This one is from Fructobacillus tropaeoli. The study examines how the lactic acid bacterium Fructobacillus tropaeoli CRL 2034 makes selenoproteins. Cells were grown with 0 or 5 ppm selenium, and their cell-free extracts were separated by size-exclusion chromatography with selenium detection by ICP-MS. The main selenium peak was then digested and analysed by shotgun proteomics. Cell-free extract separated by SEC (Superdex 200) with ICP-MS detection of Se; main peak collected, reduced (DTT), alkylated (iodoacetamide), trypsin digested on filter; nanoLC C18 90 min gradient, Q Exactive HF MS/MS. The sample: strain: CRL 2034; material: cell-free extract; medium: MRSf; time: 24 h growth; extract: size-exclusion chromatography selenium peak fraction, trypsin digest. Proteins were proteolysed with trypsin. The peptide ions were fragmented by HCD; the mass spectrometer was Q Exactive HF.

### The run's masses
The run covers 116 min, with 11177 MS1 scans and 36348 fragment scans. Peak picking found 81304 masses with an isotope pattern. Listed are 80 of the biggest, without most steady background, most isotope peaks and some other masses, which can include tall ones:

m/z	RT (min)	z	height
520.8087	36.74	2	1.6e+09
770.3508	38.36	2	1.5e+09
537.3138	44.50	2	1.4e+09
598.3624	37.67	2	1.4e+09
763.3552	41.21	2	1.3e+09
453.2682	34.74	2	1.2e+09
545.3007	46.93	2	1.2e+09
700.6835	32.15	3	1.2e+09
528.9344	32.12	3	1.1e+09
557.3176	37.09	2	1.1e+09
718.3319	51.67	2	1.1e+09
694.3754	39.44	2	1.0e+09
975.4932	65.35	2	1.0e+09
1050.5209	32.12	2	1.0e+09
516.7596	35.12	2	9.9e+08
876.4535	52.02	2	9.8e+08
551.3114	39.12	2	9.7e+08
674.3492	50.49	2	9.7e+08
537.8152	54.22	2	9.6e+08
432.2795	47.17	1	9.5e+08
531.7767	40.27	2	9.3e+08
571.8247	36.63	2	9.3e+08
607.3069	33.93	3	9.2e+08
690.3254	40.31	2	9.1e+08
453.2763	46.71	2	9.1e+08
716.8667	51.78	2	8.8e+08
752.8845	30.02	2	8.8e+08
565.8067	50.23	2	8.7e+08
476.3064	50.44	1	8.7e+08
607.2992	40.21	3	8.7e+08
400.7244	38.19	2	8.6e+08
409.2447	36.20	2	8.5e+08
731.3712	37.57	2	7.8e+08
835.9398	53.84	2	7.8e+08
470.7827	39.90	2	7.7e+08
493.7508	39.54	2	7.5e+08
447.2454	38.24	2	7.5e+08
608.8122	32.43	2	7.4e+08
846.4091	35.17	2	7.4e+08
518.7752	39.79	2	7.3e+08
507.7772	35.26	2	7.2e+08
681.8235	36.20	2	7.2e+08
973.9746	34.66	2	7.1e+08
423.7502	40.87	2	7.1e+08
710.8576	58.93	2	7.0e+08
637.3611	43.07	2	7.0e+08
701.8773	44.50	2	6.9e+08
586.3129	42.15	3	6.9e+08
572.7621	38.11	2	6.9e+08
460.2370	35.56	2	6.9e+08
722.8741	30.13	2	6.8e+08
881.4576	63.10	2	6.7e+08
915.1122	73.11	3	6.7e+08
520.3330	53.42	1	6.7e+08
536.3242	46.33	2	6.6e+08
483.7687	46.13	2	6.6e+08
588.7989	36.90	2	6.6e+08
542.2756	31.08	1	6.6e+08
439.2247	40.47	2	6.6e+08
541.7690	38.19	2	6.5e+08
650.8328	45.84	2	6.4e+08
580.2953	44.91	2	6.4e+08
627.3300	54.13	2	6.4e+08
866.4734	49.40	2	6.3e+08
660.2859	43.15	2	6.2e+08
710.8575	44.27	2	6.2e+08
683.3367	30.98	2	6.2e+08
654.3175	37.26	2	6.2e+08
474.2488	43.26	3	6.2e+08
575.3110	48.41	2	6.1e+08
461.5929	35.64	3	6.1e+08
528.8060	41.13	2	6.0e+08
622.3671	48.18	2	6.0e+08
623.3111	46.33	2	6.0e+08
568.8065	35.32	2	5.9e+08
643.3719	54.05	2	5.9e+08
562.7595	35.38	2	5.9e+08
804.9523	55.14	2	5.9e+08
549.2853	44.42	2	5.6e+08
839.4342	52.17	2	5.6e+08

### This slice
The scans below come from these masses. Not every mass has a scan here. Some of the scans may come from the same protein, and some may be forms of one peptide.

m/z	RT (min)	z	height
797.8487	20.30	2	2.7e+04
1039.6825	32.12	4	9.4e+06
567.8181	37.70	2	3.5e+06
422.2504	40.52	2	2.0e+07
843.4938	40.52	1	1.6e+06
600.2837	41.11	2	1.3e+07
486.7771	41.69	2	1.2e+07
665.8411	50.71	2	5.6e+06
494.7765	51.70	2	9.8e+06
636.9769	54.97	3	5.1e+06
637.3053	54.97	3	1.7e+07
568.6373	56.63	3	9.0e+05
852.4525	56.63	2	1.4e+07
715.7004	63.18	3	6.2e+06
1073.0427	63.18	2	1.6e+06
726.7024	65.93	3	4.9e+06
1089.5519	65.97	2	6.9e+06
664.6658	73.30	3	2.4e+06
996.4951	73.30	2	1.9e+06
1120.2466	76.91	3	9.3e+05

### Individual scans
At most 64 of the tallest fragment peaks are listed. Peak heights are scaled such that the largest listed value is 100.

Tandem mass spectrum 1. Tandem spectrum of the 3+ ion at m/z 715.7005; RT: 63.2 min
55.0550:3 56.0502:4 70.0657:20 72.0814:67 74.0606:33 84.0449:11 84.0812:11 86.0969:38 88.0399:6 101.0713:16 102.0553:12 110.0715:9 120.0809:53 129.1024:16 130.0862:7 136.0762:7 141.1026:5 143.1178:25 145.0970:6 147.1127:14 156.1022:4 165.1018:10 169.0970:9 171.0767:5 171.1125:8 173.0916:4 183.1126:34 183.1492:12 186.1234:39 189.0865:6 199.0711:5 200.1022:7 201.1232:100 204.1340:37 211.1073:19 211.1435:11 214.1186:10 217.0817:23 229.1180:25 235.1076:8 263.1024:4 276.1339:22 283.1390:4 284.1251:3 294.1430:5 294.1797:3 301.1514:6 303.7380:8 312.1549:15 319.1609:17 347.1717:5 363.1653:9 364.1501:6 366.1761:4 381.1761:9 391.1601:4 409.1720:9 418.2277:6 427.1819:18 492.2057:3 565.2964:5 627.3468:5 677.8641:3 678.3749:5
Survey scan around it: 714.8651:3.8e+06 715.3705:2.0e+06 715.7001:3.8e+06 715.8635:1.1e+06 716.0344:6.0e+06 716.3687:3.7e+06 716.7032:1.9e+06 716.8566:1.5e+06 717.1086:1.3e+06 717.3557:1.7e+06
Ions assigned: imm(P) at 70.0657 | imm(V) at 72.0814 | y1^2 at 74.0606 | imm(E-H2O) at 84.0449 | imm(K-NH3) at 84.0812 | imm(L/I) at 86.0969 | imm(D) at 88.0399 | imm(Q) at 101.0713 | a1 at 102.0553 | imm(H) at 110.0715 | imm(F) at 120.0809 | y1-H2O at 129.1024 | y1-NH3 at 130.0862 | internal AT-CO at 145.0970 | y1 at 147.1127 | internal AT at 173.0916 | internal PI-CO at 183.1492 | y2-H2O at 186.1234 | internal TD-CO at 189.0865 | internal TD-H2O at 199.0711 | internal QA at 200.1022 | a2 at 201.1232 | y2 at 204.1340 | b2-H2O at 211.1073 | internal PI at 211.1435 | internal TD at 217.0817 | b2 at 229.1180 | internal DF-CO at 235.1076 | internal DF at 263.1024 | internal FQ at 276.1339 | y3-H2O at 301.1514 | b3-H2O at 312.1549 | y3 at 319.1609 | internal FQA at 347.1717 | internal TDF at 364.1501 | internal LHD at 366.1761 | internal DFQ at 391.1601 | y4 at 418.2277 | b4-H2O at 427.1819 | internal TDFQ at 492.2057 | y5 at 565.2964 | y11^2 at 627.3468 | y12^2 at 677.8641 | y6 at 678.3749
Putative IDs:
- EVTDFQATPILHDIFVDGK, 99%

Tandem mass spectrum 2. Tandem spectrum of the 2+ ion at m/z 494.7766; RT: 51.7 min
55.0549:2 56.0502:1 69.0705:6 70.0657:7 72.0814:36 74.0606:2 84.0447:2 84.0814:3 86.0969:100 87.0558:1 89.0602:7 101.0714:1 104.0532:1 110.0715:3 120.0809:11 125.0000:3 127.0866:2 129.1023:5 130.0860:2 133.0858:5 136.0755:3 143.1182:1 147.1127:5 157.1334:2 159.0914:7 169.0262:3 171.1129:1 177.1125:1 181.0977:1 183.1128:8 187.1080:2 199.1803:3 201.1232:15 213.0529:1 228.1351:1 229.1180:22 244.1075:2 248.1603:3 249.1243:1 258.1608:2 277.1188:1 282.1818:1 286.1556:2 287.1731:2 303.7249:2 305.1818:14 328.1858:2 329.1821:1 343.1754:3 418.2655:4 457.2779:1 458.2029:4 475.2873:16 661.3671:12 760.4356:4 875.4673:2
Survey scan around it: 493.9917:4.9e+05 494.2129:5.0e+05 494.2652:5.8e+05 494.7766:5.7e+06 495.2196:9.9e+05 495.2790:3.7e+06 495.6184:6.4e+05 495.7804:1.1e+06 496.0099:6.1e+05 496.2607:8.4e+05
Ions assigned: imm(V) at 72.0814 | imm(T) at 74.0606 | imm(K-NH3) at 84.0814 | imm(L/I) at 86.0969 | y1-H2O at 129.1023 | y1-NH3 at 130.0860 | internal GI-CO at 143.1182 | y1 at 147.1127 | imm(W) at 159.0914 | internal GI at 171.1129 | a2 at 201.1232 | internal GIG at 228.1351 | b2 at 229.1180 | internal WG at 244.1075 | y2 at 248.1603 | internal VW-CO at 258.1608 | internal VW at 286.1556 | y3-H2O at 287.1731 | y3 at 305.1818 | b3 at 328.1858 | internal GIGT at 329.1821 | internal VWG at 343.1754 | y4 at 418.2655 | y5-H2O at 457.2779 | internal DVWG at 458.2029 | y5 at 475.2873 | y6 at 661.3671 | y7 at 760.4356 | y8 at 875.4673
Putative IDs:
- IDVWGIGTK, 99%

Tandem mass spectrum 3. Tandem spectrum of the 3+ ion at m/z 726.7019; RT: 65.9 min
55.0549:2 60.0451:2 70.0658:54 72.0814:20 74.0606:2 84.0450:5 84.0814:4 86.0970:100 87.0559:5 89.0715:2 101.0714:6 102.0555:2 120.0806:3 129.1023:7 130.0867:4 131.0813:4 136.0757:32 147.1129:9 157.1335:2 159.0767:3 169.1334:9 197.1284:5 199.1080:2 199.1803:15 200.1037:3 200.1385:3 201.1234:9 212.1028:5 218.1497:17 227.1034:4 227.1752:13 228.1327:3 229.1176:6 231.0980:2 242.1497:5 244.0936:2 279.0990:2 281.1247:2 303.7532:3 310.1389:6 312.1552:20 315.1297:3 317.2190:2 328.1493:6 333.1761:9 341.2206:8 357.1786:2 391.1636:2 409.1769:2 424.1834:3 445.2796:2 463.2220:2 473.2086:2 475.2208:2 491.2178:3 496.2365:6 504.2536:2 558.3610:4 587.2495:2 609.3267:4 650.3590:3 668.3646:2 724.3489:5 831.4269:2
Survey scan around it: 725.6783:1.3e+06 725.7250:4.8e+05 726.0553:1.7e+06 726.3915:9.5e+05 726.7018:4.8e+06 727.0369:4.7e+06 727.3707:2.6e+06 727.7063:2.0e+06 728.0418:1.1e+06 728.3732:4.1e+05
Ions assigned: imm(P) at 70.0658 | imm(V) at 72.0814 | y1^2 at 74.0606 | imm(E-H2O) at 84.0450 | imm(K-NH3) at 84.0814 | imm(L/I) at 86.0970 | imm(N) at 87.0559 | imm(Q) at 101.0714 | imm(E) at 102.0555 | y1-H2O at 129.1023 | y1-NH3 at 130.0867 | imm(Y) at 136.0757 | y1 at 147.1129 | internal PV-CO at 169.1334 | internal PV at 197.1284 | internal PE-CO at 199.1080 | a2 at 199.1803 | internal AQ at 200.1037 | y2-H2O at 200.1385 | y2-NH3 at 201.1234 | internal NP at 212.1028 | y2 at 218.1497 | internal PE at 227.1034 | b2 at 227.1752 | internal LN at 228.1327 | internal DL at 229.1176 | internal ET at 231.0980 | internal QD at 244.0936 | internal YD at 279.0990 | internal PET-H2O at 310.1389 | internal PVD at 312.1552 | internal AQD at 315.1297 | internal PET at 328.1493 | y3 at 333.1761 | b3 at 341.2206 | internal QDL at 357.1786 | internal LYDA at 463.2220 | internal YPVD at 475.2208 | internal PETY at 491.2178 | y4 at 496.2365 | y5 at 609.3267 | b6-H2O at 650.3590 | b6 at 668.3646 | y6 at 724.3489 | b7 at 831.4269
Putative IDs:
- ILNPETYPVDLAQDLYDAK, 99%

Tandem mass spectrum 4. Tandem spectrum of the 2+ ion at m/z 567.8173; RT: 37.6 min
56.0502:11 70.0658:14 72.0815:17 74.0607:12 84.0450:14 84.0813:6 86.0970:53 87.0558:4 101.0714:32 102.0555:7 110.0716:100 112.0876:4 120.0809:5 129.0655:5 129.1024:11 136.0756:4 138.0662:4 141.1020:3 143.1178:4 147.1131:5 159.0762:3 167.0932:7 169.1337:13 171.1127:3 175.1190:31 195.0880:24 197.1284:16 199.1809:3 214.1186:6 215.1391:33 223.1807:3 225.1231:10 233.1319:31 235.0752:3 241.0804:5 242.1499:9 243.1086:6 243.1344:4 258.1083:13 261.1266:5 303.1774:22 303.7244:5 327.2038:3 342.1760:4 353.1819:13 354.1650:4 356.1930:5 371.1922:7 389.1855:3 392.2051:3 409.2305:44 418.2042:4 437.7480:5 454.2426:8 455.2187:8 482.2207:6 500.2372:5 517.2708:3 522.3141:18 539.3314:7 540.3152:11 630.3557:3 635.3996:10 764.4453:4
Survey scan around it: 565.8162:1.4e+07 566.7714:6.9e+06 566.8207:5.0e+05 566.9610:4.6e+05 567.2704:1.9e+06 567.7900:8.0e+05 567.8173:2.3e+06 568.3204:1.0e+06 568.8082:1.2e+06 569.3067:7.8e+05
Ions assigned: imm(P) at 70.0658 | imm(E-H2O) at 84.0450 | imm(L/I) at 86.0970 | imm(Q) at 101.0714 | a1 at 102.0555 | imm(H) at 110.0716 | imm(R-NH3) at 112.0876 | y1 at 175.1190 | a2 at 215.1391 | b2-H2O at 225.1231 | internal IQ at 242.1499 | b2 at 243.1344 | internal QE at 258.1083 | b3-H2O at 353.1819 | b3-NH3 at 354.1650 | b3 at 371.1922 | y3-NH3 at 392.2051 | y3 at 409.2305 | y7-H2O^2 at 437.7480 | b4-H2O at 482.2207 | b4 at 500.2372 | y4 at 522.3141 | y5 at 635.3996 | y6 at 764.4453
Putative IDs:
- EIQEILPHR, 99%

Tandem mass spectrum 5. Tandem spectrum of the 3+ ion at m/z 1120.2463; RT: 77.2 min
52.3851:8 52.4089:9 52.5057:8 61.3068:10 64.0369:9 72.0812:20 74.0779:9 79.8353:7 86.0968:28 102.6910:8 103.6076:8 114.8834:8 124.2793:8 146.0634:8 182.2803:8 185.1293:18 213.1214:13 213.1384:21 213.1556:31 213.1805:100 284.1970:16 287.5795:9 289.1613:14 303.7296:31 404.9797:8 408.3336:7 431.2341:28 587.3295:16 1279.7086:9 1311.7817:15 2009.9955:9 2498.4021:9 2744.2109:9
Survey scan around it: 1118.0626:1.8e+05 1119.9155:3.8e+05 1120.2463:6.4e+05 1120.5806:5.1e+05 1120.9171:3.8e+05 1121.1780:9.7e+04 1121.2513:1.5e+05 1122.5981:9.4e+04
Ions assigned: none
Putative IDs: unassigned

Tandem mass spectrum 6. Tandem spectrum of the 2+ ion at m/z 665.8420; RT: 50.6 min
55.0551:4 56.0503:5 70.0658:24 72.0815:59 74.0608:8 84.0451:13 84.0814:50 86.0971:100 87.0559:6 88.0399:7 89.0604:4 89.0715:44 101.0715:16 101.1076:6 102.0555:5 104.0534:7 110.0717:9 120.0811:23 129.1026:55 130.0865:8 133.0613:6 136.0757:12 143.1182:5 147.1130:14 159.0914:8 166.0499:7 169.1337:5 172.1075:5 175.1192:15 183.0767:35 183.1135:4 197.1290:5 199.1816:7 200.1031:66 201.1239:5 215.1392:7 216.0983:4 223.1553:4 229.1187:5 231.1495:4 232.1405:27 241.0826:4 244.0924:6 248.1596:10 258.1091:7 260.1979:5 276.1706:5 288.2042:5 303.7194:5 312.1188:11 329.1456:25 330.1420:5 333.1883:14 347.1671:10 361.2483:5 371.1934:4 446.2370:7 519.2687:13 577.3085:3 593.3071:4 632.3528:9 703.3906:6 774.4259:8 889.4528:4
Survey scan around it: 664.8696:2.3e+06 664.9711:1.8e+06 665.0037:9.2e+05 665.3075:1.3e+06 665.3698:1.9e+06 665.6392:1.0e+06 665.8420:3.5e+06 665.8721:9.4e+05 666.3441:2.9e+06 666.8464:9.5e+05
Ions assigned: imm(T) at 74.0608 | imm(E-H2O) at 84.0451 | imm(L/I) at 86.0971 | imm(D) at 88.0399 | imm(Q) at 101.0715 | imm(E) at 102.0555 | imm(W) at 159.0914 | a2 at 172.1075 | y1 at 175.1192 | b2-NH3 at 183.0767 | b2 at 200.1031 | internal DAA at 258.1091 | y2 at 276.1706 | b3-NH3 at 312.1188 | b3 at 329.1456 | y3 at 333.1883 | internal QEL at 371.1934 | y4 at 519.2687 | y5 at 632.3528 | y6 at 703.3906 | y7 at 774.4259 | y8 at 889.4528
Putative IDs:
- AQELDAALWGTR, 99%

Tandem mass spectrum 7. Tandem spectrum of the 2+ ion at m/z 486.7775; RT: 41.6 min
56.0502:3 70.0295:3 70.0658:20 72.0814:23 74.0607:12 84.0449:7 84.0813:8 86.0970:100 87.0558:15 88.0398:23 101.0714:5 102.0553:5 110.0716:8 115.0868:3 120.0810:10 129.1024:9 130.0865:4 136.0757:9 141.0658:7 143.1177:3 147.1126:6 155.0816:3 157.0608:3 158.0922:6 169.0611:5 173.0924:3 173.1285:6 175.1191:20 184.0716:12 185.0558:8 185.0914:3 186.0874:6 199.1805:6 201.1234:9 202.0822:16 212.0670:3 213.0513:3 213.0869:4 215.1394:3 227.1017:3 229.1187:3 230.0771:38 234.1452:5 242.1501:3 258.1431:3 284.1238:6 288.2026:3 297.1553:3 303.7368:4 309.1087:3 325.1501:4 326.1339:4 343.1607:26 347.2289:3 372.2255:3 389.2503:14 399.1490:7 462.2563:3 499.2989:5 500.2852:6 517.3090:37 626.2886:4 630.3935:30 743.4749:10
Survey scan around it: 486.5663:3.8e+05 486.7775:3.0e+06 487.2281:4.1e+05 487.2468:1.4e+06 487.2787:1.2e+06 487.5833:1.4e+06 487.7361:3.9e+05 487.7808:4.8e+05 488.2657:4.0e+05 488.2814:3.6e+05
Ions assigned: imm(T) at 74.0607 | imm(Q-NH3) at 84.0449 | imm(L/I) at 86.0970 | a1 at 87.0558 | imm(D) at 88.0398 | imm(Q) at 101.0714 | y1-NH3 at 158.0922 | y1 at 175.1191 | internal DL-CO at 201.1234 | a2 at 202.0822 | b2-H2O at 212.0670 | b2-NH3 at 213.0513 | internal TI at 215.1394 | internal DL at 229.1187 | b2 at 230.0771 | internal IQ at 242.1501 | y2 at 288.2026 | b3-H2O at 325.1501 | b3-NH3 at 326.1339 | b3 at 343.1607 | y3-NH3 at 372.2255 | y3 at 389.2503 | y4-H2O at 499.2989 | y4-NH3 at 500.2852 | y4 at 517.3090 | y5 at 630.3935 | y6 at 743.4749
Putative IDs:
- NDLIQTIR, 99%

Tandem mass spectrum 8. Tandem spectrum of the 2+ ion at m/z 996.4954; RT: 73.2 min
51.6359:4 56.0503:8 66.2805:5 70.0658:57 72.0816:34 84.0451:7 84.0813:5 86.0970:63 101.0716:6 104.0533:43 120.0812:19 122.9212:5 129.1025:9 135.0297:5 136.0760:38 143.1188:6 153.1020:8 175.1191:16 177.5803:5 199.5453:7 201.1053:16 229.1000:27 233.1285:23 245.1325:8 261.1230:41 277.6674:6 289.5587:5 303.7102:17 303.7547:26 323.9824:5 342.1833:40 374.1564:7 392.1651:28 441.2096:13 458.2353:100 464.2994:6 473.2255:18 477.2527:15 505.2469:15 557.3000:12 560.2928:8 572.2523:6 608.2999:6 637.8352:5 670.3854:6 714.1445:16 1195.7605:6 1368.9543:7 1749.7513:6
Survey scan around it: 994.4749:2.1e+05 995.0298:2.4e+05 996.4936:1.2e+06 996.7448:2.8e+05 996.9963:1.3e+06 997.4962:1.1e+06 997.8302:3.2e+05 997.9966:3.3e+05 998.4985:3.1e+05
Ions assigned: imm(P) at 70.0658 | imm(V) at 72.0816 | imm(E-H2O) at 84.0451 | imm(L/I) at 86.0970 | imm(M) at 104.0533 | imm(Y) at 136.0760 | y1 at 175.1191 | internal PM-CO at 201.1053 | internal PM at 229.1000 | a2 at 233.1285 | internal ML at 245.1325 | b2 at 261.1230 | internal PML at 342.1833 | b3-H2O at 374.1564 | b3 at 392.1651 | y4-NH3 at 441.2096 | y4 at 458.2353 | internal PMLM at 473.2255 | a4 at 477.2527 | b4 at 505.2469 | y5 at 557.3000 | y6 at 670.3854
Putative IDs:
- YPMLMLDTVEELVPGER, 90%

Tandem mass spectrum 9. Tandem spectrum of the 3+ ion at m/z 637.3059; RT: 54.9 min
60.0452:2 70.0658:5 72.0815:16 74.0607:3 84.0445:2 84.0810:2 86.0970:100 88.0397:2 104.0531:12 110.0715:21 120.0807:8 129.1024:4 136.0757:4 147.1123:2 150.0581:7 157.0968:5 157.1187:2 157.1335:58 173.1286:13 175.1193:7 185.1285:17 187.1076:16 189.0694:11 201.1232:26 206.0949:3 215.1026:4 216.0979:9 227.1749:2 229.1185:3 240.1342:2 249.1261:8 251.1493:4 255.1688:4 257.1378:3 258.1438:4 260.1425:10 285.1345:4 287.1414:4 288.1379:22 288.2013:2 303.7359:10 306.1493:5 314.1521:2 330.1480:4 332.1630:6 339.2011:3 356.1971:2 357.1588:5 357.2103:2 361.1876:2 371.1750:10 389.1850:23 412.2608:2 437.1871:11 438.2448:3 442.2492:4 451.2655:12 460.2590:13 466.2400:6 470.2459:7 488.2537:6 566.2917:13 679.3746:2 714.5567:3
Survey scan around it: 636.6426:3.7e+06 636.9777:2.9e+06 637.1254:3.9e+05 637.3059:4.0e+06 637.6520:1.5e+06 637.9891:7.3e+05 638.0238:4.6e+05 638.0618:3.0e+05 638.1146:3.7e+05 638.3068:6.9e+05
Ions assigned: imm(S) at 60.0452 | imm(T) at 74.0607 | imm(L/I) at 86.0970 | imm(D) at 88.0397 | imm(H) at 110.0715 | imm(F) at 120.0807 | imm(Y) at 136.0757 | a2 at 157.1335 | y1 at 175.1193 | b2 at 185.1285 | internal N(deam)L-CO at 201.1232 | internal N(deam)L at 229.1185 | internal LH at 251.1493 | internal HF-CO at 257.1378 | internal HF at 285.1345 | y2 at 288.2013 | y6-NH3^2 at 389.1850 | y3 at 451.2655 | y4 at 566.2917 | y5 at 679.3746
Putative IDs:
- ALTN(deam)LHFSDDDIDYLR picked at isotope +1, 40%
- something else, 60%

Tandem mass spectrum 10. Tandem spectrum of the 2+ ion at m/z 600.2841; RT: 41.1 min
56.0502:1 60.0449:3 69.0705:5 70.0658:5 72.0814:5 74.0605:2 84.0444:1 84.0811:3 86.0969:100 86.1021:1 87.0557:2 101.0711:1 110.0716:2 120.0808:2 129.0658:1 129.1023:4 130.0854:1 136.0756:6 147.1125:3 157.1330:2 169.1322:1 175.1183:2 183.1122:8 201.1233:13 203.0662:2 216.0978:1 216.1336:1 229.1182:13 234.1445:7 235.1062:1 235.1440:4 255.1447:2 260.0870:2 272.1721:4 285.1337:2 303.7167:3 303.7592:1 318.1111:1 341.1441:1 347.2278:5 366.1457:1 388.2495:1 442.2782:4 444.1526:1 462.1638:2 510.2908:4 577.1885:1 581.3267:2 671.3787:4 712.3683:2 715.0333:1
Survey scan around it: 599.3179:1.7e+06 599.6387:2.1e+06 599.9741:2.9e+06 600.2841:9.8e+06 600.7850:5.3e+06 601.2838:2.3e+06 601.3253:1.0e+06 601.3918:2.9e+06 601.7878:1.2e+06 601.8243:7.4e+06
Ions assigned: imm(S) at 60.0449 | imm(K-NH3) at 84.0811 | imm(L/I) at 86.0969 | y1-H2O at 129.1023 | y1-NH3 at 130.0854 | imm(Y) at 136.0756 | y1 at 147.1125 | a2 at 201.1233 | internal DS at 203.0662 | y2-H2O at 216.1336 | b2 at 229.1182 | y2 at 234.1445 | internal AY at 235.1062 | internal DSG at 260.0870 | internal DMA at 318.1111 | y3 at 347.2278 | internal MAY at 366.1457 | y4 at 510.2908 | y5 at 581.3267 | y6 at 712.3683
Putative IDs:
- IDSGDMAYLSK, 99%

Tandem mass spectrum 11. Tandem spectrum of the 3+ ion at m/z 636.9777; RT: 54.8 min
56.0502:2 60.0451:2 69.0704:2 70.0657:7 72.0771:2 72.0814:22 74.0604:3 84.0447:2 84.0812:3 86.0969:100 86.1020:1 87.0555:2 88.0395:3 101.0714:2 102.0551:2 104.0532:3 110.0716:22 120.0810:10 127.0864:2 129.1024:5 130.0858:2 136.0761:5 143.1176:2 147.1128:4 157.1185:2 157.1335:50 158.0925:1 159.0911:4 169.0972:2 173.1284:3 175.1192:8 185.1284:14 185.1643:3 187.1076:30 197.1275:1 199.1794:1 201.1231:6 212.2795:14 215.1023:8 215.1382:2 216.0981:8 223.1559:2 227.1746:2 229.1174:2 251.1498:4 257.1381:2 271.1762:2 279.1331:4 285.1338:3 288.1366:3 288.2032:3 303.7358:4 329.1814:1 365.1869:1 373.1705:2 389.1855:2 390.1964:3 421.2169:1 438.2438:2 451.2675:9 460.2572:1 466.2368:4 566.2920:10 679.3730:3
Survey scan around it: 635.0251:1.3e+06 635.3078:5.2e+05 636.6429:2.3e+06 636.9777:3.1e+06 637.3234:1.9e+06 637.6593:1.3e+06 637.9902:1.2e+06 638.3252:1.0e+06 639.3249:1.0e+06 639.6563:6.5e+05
Ions assigned: imm(S) at 60.0451 | imm(T) at 74.0604 | imm(L/I) at 86.0969 | imm(N) at 87.0555 | imm(D) at 88.0395 | imm(H) at 110.0716 | imm(F) at 120.0810 | imm(Y) at 136.0761 | a2 at 157.1335 | y1-NH3 at 158.0925 | y1 at 175.1192 | b2 at 185.1284 | internal LT-H2O at 197.1275 | internal DI-CO at 201.1231 | internal LT at 215.1382 | internal TN at 216.0981 | internal LH-CO at 223.1559 | internal DI at 229.1174 | internal LH at 251.1498 | internal HF-CO at 257.1381 | y2-NH3 at 271.1762 | internal HF at 285.1338 | y2 at 288.2032 | internal LTN at 329.1814 | y3 at 451.2675 | y4 at 566.2920 | y5 at 679.3730
Putative IDs:
- ALTNLHFSDDDIDYLR picked at isotope +1, 75%
- something else, 25%

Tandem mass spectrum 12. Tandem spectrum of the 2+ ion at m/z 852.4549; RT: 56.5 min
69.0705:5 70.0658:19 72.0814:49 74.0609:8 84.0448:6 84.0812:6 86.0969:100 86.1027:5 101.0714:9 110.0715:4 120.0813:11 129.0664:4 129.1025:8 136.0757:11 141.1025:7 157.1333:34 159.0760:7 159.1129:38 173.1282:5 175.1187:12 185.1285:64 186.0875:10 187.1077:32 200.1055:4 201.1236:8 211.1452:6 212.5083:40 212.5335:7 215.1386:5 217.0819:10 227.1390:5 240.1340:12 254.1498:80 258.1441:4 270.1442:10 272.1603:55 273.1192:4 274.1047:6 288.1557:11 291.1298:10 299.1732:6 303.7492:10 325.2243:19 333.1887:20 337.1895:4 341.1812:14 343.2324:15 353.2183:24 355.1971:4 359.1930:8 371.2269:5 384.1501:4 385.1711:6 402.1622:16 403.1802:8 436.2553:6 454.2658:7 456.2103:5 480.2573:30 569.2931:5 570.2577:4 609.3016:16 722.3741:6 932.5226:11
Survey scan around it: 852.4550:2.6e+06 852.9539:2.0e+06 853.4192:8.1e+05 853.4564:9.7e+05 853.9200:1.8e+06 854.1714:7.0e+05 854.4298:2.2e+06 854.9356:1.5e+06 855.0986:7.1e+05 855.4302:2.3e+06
Ions assigned: imm(P) at 70.0658 | imm(V) at 72.0814 | imm(T) at 74.0609 | imm(E-H2O) at 84.0448 | imm(L/I) at 86.0969 | imm(Q) at 101.0714 | imm(F) at 120.0813 | a2 at 157.1333 | internal AS at 159.0760 | internal SV-CO at 159.1129 | internal VT-CO at 173.1282 | y1 at 175.1187 | b2 at 185.1285 | internal GQ at 186.0875 | internal SV at 187.1077 | internal VT at 201.1236 | internal PL at 211.1452 | internal TD at 217.0819 | internal ASV-H2O at 240.1340 | b3-H2O at 254.1498 | internal ASV at 258.1441 | internal SVT-H2O at 270.1442 | b3 at 272.1603 | internal TDG at 274.1047 | internal SVT at 288.1557 | y3 at 333.1887 | a4 at 343.2324 | b4-H2O at 353.2183 | internal ASVT at 359.1930 | b4 at 371.2269 | internal TDGQ at 402.1622 | internal SVTD at 403.1802 | b5-H2O at 454.2658 | y4 at 480.2573 | b6-H2O at 569.2931 | y5 at 609.3016 | y6 at 722.3741 | y8 at 932.5226
Putative IDs:
- IASVTDGQPLLEFGTR, 99%

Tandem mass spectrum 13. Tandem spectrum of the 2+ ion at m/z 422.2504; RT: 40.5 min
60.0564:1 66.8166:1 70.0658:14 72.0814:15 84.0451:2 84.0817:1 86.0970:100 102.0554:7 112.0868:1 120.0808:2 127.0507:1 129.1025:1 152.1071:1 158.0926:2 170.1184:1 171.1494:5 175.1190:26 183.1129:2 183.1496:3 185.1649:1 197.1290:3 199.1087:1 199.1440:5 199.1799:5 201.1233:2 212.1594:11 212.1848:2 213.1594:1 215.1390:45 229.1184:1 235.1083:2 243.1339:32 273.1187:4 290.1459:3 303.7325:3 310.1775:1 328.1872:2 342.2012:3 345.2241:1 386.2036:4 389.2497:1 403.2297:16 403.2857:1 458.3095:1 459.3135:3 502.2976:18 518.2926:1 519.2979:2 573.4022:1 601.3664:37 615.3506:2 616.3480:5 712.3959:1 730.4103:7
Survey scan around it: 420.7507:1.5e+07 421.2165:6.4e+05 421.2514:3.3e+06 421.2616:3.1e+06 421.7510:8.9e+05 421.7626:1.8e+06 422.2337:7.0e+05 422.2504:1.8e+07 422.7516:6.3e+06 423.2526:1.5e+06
Ions assigned: imm(V) at 72.0814 | imm(E-H2O) at 84.0451 | imm(L/I) at 86.0970 | imm(E) at 102.0554 | imm(R-NH3) at 112.0868 | y1-NH3 at 158.0926 | internal VV-CO at 171.1494 | y1 at 175.1190 | internal VL-CO at 185.1649 | internal VV at 199.1440 | internal EV-CO at 201.1233 | internal VL at 213.1594 | a2 at 215.1390 | internal EV at 229.1184 | b2 at 243.1339 | y2-NH3 at 273.1187 | y2 at 290.1459 | internal EVV-H2O at 310.1775 | internal EVV at 328.1872 | b3 at 342.2012 | y3-NH3 at 386.2036 | y3 at 403.2297 | y4 at 502.2976 | y5 at 601.3664 | y6-H2O at 712.3959 | y6 at 730.4103
Putative IDs:
- LEVVLDR, 99%

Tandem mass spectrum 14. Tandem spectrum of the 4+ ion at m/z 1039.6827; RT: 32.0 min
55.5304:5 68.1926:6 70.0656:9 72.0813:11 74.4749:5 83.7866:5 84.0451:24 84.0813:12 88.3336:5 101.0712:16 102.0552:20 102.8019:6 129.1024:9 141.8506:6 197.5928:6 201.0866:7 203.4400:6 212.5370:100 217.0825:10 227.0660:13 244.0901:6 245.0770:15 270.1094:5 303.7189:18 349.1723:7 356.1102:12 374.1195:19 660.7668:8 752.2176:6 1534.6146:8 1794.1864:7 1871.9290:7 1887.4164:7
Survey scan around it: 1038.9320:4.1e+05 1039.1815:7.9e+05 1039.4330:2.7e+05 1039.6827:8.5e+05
Ions assigned: none
Putative IDs: not identified

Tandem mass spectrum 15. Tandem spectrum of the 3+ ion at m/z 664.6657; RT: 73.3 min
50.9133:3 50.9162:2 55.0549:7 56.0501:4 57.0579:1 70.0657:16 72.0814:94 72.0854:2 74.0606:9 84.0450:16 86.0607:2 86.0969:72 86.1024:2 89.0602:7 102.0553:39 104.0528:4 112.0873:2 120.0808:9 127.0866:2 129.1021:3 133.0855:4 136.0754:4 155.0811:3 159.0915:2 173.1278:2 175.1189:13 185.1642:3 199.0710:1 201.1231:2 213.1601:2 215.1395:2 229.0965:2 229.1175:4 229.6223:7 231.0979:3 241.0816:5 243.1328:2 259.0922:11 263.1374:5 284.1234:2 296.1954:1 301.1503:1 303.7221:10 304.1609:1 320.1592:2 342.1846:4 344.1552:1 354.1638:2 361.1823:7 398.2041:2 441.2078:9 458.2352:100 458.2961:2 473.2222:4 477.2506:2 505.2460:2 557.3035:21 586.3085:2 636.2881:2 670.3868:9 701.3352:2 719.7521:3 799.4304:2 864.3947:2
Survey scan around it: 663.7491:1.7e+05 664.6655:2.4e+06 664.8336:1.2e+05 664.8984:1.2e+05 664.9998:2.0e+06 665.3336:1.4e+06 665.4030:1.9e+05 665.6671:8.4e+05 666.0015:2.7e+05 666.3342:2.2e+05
The same neutral mass as scan 8, in a different charge state and at about the same time. Recurring here: that scan's b4, y1, y4, y5 and y6.
Ions assigned: imm(P) at 70.0657 | imm(V) at 72.0814 | imm(T) at 74.0606 | imm(E-H2O) at 84.0450 | imm(L/I) at 86.0969 | imm(E) at 102.0553 | imm(M) at 104.0528 | imm(R-NH3) at 112.0873 | internal PG-CO at 127.0866 | imm(Y) at 136.0754 | internal PG at 155.0811 | internal TV-CO at 173.1278 | y1 at 175.1189 | internal LV-CO at 185.1642 | internal TV at 201.1231 | internal LV at 213.1601 | internal EL-CO at 215.1395 | internal LD at 229.1175 | y4^2 at 229.6223 | internal EE-CO at 231.0979 | internal EE-H2O at 241.0816 | internal EL at 243.1328 | internal EE at 259.0922 | internal PGE at 284.1234 | y2 at 304.1609 | internal PML at 342.1846 | y3-NH3 at 344.1552 | y3 at 361.1823 | y4-NH3 at 441.2078 | y4 at 458.2352 | internal PMLM at 473.2222 | a4 at 477.2506 | b4 at 505.2460 | y5 at 557.3035 | internal PMLML at 586.3085 | b5 at 636.2881 | y6 at 670.3868 | internal PMLMLD at 701.3352 | y7 at 799.4304 | b7 at 864.3947
Putative IDs:
- YPMLMLDTVEELVPGER, 99%

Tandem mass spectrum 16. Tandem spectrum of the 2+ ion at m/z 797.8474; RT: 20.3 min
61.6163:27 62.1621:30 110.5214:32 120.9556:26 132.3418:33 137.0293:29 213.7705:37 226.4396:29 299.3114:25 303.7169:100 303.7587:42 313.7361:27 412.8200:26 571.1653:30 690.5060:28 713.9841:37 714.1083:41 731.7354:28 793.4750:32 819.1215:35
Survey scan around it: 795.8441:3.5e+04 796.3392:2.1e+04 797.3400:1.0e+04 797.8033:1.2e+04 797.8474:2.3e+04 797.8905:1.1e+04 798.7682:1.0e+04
Ions assigned: none
Putative IDs: none found

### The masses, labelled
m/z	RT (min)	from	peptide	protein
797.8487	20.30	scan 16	unlabelled	-
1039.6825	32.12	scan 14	unlabelled	-
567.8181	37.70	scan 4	EIQEILPHR	fabZ
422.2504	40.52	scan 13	LEVVLDR	fabZ
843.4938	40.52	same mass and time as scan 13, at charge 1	LEVVLDR	fabZ
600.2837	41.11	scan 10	IDSGDMAYLSK	Nicotinate phosphoribosyltransferase (A0ABM9MZL6)
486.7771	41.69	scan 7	NDLIQTIR	Nicotinate phosphoribosyltransferase (A0ABM9MZL6)
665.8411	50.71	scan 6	AQELDAALWGTR	Nicotinate phosphoribosyltransferase (A0ABM9MZL6)
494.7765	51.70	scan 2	IDVWGIGTK	Nicotinate phosphoribosyltransferase (A0ABM9MZL6)
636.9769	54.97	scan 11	ALTNLHFSDDDIDYLR picked at isotope +1 (uncertain)	Nicotinate phosphoribosyltransferase (A0ABM9MZL6), if the peptide is right
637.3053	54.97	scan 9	ALTN(deam)LHFSDDDIDYLR picked at isotope +1 (only a guess)	Nicotinate phosphoribosyltransferase (A0ABM9MZL6), if the peptide is right
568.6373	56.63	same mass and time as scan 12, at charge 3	IASVTDGQPLLEFGTR	Nicotinate phosphoribosyltransferase (A0ABM9MZL6)
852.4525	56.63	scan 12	IASVTDGQPLLEFGTR	Nicotinate phosphoribosyltransferase (A0ABM9MZL6)
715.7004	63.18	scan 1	EVTDFQATPILHDIFVDGK	Nicotinate phosphoribosyltransferase (A0ABM9MZL6)
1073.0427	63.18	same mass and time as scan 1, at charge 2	EVTDFQATPILHDIFVDGK	Nicotinate phosphoribosyltransferase (A0ABM9MZL6)
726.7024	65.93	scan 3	ILNPETYPVDLAQDLYDAK	Nicotinate phosphoribosyltransferase (A0ABM9MZL6)
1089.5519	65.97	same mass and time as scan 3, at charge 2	ILNPETYPVDLAQDLYDAK	Nicotinate phosphoribosyltransferase (A0ABM9MZL6)
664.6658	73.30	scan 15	YPMLMLDTVEELVPGER	fabZ
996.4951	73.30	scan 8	YPMLMLDTVEELVPGER	fabZ
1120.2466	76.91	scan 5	unlabelled	-

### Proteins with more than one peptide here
- Scans 1, 2, 3, 6, 7, 10 and 12: 7 peptides of Nicotinate phosphoribosyltransferase (R53137_KAKDMLNK_01316, A0ABM9MZL6). These scans cover residues 145-160, 162-173, 260-270, 307-315, 399-417 and 446-472 of its 480 residues. Scans 9 and 11 may belong here too.
- Scans 4, 8, 13 and 15: 3 peptides of 3-hydroxyacyl-[acyl-carrier-protein] dehydratase FabZ (fabZ, A0A3F3GZP6). These scans cover residues 8-33 and 107-113 of its 143 residues.